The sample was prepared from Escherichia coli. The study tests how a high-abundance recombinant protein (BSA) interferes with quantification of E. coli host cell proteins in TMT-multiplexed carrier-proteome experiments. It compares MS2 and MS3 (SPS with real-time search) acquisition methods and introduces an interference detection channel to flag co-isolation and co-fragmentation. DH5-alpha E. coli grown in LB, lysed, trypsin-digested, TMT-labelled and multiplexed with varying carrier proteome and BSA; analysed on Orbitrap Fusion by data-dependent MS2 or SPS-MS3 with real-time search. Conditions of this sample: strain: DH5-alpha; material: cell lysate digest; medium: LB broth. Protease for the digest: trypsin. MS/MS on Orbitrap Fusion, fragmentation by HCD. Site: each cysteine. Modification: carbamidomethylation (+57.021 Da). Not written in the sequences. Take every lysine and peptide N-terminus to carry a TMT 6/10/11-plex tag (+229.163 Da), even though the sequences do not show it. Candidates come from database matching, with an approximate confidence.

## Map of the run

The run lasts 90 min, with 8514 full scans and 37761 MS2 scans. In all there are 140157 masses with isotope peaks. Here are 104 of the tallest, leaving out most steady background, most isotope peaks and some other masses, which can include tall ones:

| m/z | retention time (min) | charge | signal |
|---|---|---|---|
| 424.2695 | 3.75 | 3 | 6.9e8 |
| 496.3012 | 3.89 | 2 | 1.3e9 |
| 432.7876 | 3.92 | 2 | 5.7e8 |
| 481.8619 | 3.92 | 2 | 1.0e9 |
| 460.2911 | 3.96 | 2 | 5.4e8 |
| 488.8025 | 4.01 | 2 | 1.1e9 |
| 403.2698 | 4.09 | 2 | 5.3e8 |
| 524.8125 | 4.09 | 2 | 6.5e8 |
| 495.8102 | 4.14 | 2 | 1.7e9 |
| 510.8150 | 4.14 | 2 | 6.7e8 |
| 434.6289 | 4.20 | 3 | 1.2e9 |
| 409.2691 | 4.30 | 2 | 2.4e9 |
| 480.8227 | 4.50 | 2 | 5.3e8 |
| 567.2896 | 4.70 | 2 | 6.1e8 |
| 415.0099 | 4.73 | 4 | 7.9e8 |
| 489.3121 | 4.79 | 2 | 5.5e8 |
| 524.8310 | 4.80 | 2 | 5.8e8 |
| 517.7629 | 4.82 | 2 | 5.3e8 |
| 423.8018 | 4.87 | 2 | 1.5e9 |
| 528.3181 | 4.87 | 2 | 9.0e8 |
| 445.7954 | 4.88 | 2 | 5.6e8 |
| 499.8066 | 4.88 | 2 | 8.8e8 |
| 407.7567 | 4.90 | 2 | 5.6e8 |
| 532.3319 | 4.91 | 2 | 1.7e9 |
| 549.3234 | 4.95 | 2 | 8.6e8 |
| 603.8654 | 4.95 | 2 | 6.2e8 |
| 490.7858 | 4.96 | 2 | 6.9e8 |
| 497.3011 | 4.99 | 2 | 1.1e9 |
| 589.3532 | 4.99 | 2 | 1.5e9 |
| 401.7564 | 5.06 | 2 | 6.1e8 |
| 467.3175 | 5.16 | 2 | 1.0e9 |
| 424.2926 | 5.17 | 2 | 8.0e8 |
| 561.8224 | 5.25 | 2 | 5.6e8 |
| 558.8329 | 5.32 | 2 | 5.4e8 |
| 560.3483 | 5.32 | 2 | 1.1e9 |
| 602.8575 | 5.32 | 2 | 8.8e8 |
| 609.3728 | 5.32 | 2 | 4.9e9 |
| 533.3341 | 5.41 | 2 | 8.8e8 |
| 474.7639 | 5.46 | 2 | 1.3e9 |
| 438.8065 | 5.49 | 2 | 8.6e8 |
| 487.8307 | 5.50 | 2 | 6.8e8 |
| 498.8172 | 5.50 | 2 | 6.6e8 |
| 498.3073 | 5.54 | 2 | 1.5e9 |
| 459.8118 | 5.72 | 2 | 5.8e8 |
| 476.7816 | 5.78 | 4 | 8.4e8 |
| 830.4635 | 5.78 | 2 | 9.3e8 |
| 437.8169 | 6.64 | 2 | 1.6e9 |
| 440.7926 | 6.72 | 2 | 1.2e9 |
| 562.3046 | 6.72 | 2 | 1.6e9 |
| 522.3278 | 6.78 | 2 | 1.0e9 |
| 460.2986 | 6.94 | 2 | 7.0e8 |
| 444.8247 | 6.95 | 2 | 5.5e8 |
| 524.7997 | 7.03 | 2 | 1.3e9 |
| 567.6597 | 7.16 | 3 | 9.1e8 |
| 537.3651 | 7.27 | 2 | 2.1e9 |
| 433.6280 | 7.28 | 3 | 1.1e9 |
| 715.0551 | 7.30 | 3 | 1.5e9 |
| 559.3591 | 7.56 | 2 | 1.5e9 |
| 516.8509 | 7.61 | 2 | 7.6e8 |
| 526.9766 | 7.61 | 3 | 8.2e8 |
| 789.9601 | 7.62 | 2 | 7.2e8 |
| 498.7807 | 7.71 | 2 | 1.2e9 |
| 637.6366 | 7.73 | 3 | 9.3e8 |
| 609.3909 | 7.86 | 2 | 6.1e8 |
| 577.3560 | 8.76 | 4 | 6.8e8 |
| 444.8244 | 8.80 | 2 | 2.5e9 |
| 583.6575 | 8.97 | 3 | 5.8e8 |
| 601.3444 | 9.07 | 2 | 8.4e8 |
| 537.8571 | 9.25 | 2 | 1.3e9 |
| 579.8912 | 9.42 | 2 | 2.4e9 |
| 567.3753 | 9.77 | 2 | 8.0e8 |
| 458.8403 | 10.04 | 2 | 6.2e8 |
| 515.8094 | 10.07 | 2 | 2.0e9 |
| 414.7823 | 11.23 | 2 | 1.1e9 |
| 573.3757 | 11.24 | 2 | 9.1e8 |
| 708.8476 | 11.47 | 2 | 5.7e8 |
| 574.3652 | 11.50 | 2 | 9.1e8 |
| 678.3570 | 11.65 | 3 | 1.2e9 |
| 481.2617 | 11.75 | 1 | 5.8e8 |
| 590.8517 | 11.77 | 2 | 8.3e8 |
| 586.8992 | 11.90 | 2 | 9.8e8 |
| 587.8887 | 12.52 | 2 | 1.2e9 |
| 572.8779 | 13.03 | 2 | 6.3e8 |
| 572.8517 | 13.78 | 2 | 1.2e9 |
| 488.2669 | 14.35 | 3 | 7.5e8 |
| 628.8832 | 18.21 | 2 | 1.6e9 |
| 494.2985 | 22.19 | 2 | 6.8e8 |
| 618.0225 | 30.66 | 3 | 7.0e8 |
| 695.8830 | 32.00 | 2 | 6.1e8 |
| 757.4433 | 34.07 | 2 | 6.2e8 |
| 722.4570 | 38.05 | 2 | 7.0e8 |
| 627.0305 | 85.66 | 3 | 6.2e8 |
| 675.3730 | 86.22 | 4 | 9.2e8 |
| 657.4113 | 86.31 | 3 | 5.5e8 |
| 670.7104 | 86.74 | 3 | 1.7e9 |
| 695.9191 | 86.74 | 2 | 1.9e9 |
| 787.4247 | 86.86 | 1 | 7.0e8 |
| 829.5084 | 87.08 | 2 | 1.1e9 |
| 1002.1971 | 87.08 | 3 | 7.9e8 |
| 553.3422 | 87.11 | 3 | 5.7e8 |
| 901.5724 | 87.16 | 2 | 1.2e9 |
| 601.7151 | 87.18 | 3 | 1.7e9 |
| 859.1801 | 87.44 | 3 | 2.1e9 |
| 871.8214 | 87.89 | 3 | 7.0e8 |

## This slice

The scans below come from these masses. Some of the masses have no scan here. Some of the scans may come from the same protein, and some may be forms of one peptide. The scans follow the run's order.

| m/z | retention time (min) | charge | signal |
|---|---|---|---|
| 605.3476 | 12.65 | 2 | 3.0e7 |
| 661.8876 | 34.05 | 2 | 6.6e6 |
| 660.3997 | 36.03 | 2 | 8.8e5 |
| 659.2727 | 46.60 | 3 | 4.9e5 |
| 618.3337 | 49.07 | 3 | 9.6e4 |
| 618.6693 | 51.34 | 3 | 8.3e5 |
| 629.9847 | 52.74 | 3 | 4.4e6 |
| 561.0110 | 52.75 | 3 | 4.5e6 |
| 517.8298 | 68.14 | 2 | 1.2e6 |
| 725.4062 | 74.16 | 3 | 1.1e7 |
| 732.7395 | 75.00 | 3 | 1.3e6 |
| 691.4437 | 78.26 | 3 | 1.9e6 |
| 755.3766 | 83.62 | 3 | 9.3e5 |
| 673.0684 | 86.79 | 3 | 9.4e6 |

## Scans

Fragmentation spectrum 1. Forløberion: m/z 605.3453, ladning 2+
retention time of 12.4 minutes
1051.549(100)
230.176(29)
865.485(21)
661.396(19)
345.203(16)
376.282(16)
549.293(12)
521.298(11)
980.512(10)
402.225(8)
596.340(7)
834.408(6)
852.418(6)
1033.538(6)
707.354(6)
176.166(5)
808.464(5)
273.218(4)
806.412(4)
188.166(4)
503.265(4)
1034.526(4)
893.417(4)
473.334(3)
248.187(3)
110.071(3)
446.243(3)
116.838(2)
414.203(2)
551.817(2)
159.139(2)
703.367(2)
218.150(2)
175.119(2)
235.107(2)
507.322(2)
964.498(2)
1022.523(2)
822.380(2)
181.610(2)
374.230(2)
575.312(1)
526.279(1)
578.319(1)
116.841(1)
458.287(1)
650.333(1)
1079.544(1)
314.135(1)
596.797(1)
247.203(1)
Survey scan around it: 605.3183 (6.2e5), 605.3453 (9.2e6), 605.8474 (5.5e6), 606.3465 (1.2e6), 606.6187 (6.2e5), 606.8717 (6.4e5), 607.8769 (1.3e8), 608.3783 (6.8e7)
Suggested sequence: DGFGPMK (very likely, 95%)
From: Protein YjdM (yjdM, P0AFJ3)
Labelled peaks: 376.282 [y1], 507.322 [y2], 661.396 [y4], 808.464 [y5], 865.485 [y6], 345.203 [b1], 402.225 [b2], 549.293 [b3], 703.367 [b5], 834.408 [b6], 374.230 [a2], 521.298 [a3], 806.412 [a6], 596.340 [parent-H2O^2]

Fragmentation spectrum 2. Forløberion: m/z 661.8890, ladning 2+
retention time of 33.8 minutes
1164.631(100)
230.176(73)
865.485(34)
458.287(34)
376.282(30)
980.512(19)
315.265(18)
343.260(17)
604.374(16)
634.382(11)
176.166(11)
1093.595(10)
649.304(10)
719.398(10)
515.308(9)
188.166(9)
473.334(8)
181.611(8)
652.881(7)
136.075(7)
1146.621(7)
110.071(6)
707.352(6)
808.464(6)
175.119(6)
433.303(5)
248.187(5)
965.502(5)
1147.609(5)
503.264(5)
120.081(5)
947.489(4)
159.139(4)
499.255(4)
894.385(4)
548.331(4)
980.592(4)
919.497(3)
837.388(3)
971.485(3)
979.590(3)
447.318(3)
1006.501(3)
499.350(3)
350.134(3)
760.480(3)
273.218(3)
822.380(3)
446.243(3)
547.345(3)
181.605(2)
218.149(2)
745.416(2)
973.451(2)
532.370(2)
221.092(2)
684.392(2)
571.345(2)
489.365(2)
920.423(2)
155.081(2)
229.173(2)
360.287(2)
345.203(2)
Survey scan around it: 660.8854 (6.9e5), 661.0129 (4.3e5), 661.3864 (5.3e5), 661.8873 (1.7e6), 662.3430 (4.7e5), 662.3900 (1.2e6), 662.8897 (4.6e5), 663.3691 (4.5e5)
Compared with scan 1, the neutral mass is about 113.09 Da heavier. Recurring here: that scan's y1, y5 and y6. Shifted by that mass: scan 1's b1 to 458.287 (b2 here), b2 to 515.308 (b3 here), b6 to 947.489 (b7 here).
Suggested sequence: IDGFGPMK (very likely, 95%)
From: Protein YjdM (yjdM, P0AFJ3)
Labelled peaks: 376.282 [y1], 604.374 [y3], 808.464 [y5], 865.485 [y6], 980.512 [y7], 343.260 [b1], 458.287 [b2], 515.308 [b3], 719.398 [b5], 947.489 [b7], 315.265 [a1], 919.497 [a7], 652.881 [parent-H2O^2], 120.081 [F immonium]

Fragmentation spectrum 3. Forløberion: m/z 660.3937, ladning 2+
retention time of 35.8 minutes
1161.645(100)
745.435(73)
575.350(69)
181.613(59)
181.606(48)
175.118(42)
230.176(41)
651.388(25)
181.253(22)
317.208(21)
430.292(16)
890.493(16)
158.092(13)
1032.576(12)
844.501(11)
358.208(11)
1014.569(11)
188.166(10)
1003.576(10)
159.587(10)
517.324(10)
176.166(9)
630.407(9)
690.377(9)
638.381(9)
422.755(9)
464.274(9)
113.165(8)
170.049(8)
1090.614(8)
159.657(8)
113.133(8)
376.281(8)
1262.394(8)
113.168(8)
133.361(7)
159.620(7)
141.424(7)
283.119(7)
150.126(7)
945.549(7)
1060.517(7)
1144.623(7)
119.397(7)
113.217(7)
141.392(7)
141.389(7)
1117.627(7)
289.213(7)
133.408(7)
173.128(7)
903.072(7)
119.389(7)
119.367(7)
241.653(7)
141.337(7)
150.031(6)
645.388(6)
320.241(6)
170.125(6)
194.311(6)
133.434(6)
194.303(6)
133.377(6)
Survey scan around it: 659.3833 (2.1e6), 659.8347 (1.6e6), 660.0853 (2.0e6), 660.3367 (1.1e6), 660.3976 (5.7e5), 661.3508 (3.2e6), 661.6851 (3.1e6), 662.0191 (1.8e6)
Suggested sequence: SISIDVTSIR (near certain, 99%)
From: Mechanosensing system component YbdG (ybdG, P0AAT4)
Labelled peaks: 175.118 [y1], 575.350 [y5], 690.377 [y6], 890.493 [y8], 1003.576 [y9], 317.208 [b1], 430.292 [b2], 517.324 [b3], 630.407 [b4], 745.435 [b5], 844.501 [b6], 945.549 [b7], 1032.576 [b8], 158.092 [y1-NH3], 358.208 [y3-NH3], 1014.569 [b8-H2O], 289.213 [a1], 651.388 [parent-H2O^2]

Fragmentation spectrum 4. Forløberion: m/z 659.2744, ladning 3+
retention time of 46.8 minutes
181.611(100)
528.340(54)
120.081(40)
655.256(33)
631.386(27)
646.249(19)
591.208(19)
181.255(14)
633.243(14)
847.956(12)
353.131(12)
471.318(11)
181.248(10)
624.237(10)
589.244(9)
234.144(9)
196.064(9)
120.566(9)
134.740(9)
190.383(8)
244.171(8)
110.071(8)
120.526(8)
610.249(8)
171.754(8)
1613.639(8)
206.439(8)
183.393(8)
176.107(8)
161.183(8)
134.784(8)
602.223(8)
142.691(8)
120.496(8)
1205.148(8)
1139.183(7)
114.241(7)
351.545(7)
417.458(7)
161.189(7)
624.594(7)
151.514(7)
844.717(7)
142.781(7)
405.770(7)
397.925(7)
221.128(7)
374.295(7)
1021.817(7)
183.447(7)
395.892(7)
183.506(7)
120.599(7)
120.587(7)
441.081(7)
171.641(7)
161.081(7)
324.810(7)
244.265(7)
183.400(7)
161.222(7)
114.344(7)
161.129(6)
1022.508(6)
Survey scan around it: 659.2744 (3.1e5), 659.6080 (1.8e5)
Suggested sequence: no confident match

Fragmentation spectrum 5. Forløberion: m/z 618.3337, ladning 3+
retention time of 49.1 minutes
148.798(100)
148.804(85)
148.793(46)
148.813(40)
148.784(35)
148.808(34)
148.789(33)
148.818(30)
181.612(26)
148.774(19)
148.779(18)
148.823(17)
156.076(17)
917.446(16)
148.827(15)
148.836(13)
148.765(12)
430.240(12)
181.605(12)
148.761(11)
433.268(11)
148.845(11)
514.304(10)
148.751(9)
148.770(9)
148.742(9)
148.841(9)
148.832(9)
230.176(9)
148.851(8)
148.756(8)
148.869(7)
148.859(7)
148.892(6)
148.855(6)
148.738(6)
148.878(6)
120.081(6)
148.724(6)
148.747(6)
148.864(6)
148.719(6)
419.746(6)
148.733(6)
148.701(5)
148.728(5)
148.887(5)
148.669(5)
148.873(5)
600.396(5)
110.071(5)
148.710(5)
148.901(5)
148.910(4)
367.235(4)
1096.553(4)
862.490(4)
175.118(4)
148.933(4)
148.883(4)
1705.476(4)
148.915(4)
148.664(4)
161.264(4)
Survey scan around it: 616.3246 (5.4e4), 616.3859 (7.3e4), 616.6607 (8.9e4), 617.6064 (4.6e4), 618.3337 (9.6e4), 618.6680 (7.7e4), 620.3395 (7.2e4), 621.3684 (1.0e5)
Suggested sequence: HFPLNVPFQNGPTR (very likely, 85%)
From: Acyl-coenzyme A dehydrogenase (fadE, Q47146)
Labelled peaks: 175.118 [y1], 430.240 [y4], 367.235 [b1], 514.304 [b2], 419.746 [b5^2], 110.071 [H immonium], 120.081 [F immonium]

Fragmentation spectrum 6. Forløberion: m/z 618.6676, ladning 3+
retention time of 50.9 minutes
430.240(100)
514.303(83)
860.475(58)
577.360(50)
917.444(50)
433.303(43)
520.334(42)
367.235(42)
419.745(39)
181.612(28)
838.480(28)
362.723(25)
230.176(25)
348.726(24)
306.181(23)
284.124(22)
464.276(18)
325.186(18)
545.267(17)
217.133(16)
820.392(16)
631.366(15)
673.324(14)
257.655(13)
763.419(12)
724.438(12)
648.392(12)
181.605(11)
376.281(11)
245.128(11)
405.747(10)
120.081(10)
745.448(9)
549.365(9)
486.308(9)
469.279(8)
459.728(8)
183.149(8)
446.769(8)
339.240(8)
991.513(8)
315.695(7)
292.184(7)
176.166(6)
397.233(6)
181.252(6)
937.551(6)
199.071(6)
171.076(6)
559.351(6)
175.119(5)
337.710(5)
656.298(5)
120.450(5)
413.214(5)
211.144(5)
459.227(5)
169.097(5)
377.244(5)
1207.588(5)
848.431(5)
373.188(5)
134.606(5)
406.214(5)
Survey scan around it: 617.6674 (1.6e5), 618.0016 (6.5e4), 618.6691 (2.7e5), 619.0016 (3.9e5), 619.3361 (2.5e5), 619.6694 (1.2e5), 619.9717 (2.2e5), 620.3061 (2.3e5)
Relative to scan 5, the neutral mass is about 1.00 Da heavier. The peaks in common include scan 5's b1, b2, b5^2, y1 and y4.
Suggested sequence: HFPLNVPFQN[Deamidated]GPTR (near certain, 99%)
From: Acyl-coenzyme A dehydrogenase (fadE, Q47146)
Labelled peaks: 175.119 [y1], 430.240 [y4], 545.267 [y5], 673.324 [y6], 820.392 [y7], 917.444 [y8], 459.227 [y8^2], 367.235 [b1], 514.303 [b2], 257.655 [b2^2], 306.181 [b3^2], 724.438 [b4], 362.723 [b4^2], 838.480 [b5], 419.745 [b5^2], 937.551 [b6], 469.279 [b6^2], 413.214 [y4-NH3], 656.298 [y6-NH3], 339.240 [a1], 486.308 [a2], 183.149 [internal PL-CO], 211.144 [internal PL], 217.133 [internal FP-CO], 245.128 [internal FP], 325.186 [internal PLN], 373.188 [internal PFQ], 120.081 [F immonium]

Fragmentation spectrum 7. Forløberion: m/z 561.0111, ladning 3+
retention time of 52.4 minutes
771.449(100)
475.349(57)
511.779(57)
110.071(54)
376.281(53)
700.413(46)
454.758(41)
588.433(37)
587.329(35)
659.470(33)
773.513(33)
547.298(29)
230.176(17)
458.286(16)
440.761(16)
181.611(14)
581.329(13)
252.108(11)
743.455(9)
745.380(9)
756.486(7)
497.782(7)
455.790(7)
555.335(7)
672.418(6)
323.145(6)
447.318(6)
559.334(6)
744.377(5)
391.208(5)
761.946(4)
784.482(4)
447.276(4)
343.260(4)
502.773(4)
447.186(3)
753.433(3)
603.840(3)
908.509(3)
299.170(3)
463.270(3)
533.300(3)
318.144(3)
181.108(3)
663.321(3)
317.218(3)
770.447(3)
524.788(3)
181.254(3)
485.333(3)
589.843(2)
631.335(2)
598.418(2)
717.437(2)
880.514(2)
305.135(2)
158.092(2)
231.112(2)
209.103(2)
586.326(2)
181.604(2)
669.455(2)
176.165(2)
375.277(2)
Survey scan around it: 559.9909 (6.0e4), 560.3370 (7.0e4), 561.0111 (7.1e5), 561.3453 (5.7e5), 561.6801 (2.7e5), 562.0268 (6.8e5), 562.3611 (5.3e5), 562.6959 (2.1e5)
Suggested sequence: LDELAHNALVK (near certain, 99%)
From: Acyl-coenzyme A dehydrogenase (fadE, Q47146)
Labelled peaks: 376.281 [y1], 475.349 [y2], 588.433 [y3], 659.470 [y4], 773.513 [y5], 455.790 [y6^2], 343.260 [b1], 458.286 [b2], 587.329 [b3], 700.413 [b4], 771.449 [b5], 908.509 [b6], 454.758 [b6^2], 511.779 [b7^2], 547.298 [b8^2], 603.840 [b9^2], 756.486 [y5-NH3], 447.276 [y6-NH3^2], 753.433 [b5-H2O], 502.773 [b7-H2O^2], 559.334 [a3], 672.418 [a4], 743.455 [a5], 880.514 [a6], 555.335 [parent-NH3^3], 181.108 [internal AH-CO], 209.103 [internal AH], 252.108 [internal HN], 323.145 [internal AHN], 110.071 [H immonium]

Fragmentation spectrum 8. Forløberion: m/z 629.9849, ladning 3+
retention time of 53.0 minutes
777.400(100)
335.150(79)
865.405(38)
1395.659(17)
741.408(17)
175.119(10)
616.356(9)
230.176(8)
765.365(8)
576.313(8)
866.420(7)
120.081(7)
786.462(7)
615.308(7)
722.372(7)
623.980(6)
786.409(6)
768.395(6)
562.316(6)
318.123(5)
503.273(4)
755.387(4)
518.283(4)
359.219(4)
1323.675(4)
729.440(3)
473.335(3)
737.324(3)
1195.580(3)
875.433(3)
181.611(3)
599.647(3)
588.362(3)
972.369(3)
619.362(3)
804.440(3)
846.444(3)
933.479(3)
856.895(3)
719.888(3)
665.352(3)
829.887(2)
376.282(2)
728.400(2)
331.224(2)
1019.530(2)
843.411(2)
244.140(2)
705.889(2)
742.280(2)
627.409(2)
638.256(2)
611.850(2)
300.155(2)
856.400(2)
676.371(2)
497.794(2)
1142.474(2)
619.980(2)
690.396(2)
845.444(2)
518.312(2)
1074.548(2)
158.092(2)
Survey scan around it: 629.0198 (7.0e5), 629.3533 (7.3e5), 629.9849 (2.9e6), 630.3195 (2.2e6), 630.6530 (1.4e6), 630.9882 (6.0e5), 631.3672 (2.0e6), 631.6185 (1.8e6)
Suggested sequence: unknown

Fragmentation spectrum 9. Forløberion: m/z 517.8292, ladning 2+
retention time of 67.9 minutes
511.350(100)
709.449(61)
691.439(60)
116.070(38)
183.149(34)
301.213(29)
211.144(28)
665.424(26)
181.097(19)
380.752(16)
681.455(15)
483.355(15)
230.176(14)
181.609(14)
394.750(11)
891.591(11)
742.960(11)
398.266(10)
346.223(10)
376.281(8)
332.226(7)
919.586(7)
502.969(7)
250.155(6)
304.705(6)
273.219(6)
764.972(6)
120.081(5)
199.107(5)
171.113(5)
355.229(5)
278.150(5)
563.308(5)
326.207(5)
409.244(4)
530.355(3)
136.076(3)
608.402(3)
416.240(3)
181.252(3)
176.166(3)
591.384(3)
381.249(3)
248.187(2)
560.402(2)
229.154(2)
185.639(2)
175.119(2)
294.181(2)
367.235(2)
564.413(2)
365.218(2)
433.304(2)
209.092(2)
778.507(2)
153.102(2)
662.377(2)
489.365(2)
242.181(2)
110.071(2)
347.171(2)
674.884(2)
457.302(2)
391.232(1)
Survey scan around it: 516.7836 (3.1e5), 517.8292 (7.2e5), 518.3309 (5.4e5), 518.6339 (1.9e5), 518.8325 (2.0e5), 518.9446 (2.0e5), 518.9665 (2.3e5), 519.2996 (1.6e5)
Suggested sequence: APLPTPLP (near certain, 98%)
From: Uncharacterized lipoprotein YedD (yedD, P31063)
Labelled peaks: 116.070 [y1], 229.154 [y2], 326.207 [y3], 301.213 [b1], 398.266 [b2], 511.350 [b3], 608.402 [b4], 709.449 [b5], 919.586 [b7], 211.144 [y2-H2O], 409.244 [y4-H2O], 691.439 [b5-H2O], 273.219 [a1], 483.355 [a3], 681.455 [a5], 891.591 [a7], 171.113 [internal PT-CO], 181.097 [internal PT-H2O], 199.107 [internal PT]

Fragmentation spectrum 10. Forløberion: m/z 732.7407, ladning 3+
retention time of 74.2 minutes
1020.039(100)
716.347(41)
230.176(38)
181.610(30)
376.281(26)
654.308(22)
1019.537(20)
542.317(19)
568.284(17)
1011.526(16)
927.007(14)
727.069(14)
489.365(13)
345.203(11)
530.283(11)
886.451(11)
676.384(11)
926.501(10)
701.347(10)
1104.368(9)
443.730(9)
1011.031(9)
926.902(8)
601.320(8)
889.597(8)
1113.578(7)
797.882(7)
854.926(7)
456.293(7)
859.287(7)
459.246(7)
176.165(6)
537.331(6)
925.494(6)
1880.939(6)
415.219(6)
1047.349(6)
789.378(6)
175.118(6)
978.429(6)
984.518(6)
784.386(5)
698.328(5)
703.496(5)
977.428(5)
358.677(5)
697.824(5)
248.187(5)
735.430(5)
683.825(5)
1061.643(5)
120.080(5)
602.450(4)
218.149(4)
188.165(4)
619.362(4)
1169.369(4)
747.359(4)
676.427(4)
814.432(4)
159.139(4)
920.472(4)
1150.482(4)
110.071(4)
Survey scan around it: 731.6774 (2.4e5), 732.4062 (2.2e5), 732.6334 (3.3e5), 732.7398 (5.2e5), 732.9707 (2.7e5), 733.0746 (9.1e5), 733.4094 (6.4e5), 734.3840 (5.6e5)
Suggested sequence: DANGNLLADGDSVTIIK + a sodium ion in place of a proton (+21.982 Da) (site open) (very likely, 90%)
From: Protein YjdM (yjdM, P0AFJ3)
Labelled peaks: 376.281 [y1], 489.365 [y2], 602.450 [y3], 703.496 [y4], 889.597 [y6], 1061.643 [y8], 926.501 [y16^2], 345.203 [b1], 530.283 [b3], 701.347 [b5], 814.432 [b6], 727.069 [parent-NH3^3], 927.007 [y16^2+i]

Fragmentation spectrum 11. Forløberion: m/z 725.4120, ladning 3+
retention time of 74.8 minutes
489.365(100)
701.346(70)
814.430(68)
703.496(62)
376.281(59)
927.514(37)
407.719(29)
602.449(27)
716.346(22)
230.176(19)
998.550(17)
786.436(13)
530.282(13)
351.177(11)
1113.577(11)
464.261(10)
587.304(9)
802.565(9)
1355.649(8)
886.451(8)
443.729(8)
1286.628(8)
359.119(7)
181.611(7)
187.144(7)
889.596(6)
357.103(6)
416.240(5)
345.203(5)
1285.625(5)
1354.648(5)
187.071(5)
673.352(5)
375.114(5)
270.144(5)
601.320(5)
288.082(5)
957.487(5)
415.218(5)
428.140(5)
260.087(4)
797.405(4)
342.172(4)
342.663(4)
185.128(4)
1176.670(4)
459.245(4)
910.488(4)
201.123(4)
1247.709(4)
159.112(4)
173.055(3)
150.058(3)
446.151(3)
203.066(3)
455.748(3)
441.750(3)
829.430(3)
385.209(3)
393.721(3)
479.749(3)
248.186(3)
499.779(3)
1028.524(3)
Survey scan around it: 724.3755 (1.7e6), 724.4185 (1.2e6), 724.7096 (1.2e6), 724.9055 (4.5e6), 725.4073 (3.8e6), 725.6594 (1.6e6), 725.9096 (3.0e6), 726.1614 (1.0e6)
Against scan 10, this peptide measures about 21.99 Da lighter. Shared peaks include that scan's b3, b5, b6, y1, y2, y3, y4 and y6.
Suggested sequence: DANGNLLADGDSVTIIK (near certain, 99%)
From: Protein YjdM (yjdM, P0AFJ3)
Labelled peaks: 376.281 [y1], 489.365 [y2], 602.449 [y3], 703.496 [y4], 802.565 [y5], 889.596 [y6], 1176.670 [y9], 1247.709 [y10], 345.203 [b1], 416.240 [b2], 530.282 [b3], 587.304 [b4], 701.346 [b5], 814.430 [b6], 927.514 [b7], 998.550 [b8], 1113.577 [b9], 1285.625 [b11], 797.405 [b6-NH3], 910.488 [b7-NH3], 1354.648 [b12-H2O], 1355.649 [b12-NH3], 673.352 [a5], 786.436 [a6], 173.055 [internal DG], 185.128 [internal LA], 187.071 [internal AD], 201.123 [internal VT], 203.066 [internal DS], 260.087 [internal GDS], 288.082 [internal DGD], 359.119 [internal ADGD], 375.114 [internal DGDS], 1286.628 [b11+i]

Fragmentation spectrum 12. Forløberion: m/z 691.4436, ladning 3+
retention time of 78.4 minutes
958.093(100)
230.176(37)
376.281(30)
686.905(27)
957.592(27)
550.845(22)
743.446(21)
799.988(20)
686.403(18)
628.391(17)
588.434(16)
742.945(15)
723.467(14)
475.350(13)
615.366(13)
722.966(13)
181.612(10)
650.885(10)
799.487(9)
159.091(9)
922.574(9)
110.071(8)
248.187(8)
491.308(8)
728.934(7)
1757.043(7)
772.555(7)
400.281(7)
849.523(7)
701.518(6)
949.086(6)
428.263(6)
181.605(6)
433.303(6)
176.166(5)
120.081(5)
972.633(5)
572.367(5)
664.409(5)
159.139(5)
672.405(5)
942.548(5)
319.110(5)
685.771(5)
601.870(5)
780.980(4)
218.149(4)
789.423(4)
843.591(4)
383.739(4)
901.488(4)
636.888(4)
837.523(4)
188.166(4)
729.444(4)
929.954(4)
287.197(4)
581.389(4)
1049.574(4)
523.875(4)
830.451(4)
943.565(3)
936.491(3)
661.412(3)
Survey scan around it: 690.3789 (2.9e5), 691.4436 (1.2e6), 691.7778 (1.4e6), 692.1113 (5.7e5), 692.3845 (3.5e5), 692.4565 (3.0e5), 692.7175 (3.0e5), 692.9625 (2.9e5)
Suggested sequence: GLIDKDEAAILVK (near certain, 99%)
From: Acyl-coenzyme A dehydrogenase (fadE, Q47146)
Labelled peaks: 376.281 [y1], 475.350 [y2], 588.434 [y3], 701.518 [y4], 772.555 [y5], 843.591 [y6], 972.633 [y7], 722.966 [y9^2], 287.197 [b1], 400.281 [b2], 628.391 [b4], 550.845 [b6^2], 615.366 [b7^2], 650.885 [b8^2], 686.403 [b9^2], 742.945 [b10^2], 799.487 [b11^2], 685.771 [parent-NH3^3], 686.905 [b9^2+i], 723.467 [y9^2+i], 743.446 [b10^2+i]

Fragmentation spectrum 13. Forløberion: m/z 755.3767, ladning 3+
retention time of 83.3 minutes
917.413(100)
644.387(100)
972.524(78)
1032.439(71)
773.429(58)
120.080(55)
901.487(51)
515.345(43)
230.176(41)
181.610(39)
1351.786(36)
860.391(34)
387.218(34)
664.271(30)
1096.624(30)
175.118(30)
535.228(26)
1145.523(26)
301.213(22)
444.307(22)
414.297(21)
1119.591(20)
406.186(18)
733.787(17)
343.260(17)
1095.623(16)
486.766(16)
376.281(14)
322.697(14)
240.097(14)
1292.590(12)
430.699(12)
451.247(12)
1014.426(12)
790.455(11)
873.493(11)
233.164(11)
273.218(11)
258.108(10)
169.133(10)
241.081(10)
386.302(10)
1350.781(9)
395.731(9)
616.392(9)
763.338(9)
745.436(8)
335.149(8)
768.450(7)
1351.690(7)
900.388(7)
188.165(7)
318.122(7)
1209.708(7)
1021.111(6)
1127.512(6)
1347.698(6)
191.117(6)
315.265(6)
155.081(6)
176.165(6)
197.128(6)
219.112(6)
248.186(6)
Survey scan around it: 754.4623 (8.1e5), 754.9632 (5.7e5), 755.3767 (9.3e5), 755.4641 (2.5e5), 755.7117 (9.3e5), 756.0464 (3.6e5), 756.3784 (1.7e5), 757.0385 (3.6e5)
Suggested sequence: LTAEEQAFLDGPVEEACR (near certain, 99%)
From: Acyl-coenzyme A dehydrogenase (fadE, Q47146)
Labelled peaks: 175.118 [y1], 335.149 [y2], 406.186 [y3], 535.228 [y4], 664.271 [y5], 763.338 [y6], 860.391 [y7], 430.699 [y7^2], 917.413 [y8], 1032.439 [y9], 1145.523 [y10], 1292.590 [y11], 644.387 [b4], 773.429 [b5], 901.487 [b6], 972.524 [b7], 1119.591 [b8], 1347.698 [b10], 318.122 [y2-NH3], 900.388 [y8-NH3], 1014.426 [y9-H2O], 1127.512 [y10-H2O], 155.081 [internal GP], 169.133 [internal PV-CO], 191.117 [internal AF-CO], 197.128 [internal PV], 219.112 [internal AF], 240.097 [internal EQ-H2O], 258.108 [internal EQ], 120.080 [F immonium]

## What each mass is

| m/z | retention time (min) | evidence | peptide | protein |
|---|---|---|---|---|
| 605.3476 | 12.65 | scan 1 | DGFGPMK | yjdM |
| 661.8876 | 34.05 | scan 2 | IDGFGPMK | yjdM |
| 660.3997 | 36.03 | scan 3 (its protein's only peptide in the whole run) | SISIDVTSIR | ybdG (rests on one peptide) |
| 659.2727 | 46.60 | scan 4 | not assigned | - |
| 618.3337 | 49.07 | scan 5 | HFPLNVPFQNGPTR | fadE |
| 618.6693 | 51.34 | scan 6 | HFPLNVPFQN[Deamidated]GPTR | fadE |
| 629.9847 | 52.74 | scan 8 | not assigned | - |
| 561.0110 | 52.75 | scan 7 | LDELAHNALVK | fadE |
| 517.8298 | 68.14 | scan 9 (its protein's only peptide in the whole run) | APLPTPLP | yedD (rests on one peptide) |
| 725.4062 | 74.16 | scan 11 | DANGNLLADGDSVTIIK | yjdM |
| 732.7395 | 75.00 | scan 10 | DANGNLLADGDSVTIIK plus a sodium ion in place of a proton (+21.982 Da), site not determined | yjdM |
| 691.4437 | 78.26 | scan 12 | GLIDKDEAAILVK | fadE |
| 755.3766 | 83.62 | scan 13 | LTAEEQAFLDGPVEEACR | fadE |
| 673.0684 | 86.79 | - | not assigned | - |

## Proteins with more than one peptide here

- Scans 1, 2, 10 and 11: 3 peptides of Protein YjdM (yjdM, P0AFJ3). These scans cover residues 46-62 and 95-102 of its 111 residues.
- Scans 5, 6, 7, 12 and 13: 4 peptides of Acyl-coenzyme A dehydrogenase (fadE, Q47146). These scans cover residues 120-137, 328-341 and 755-778 of its 814 residues.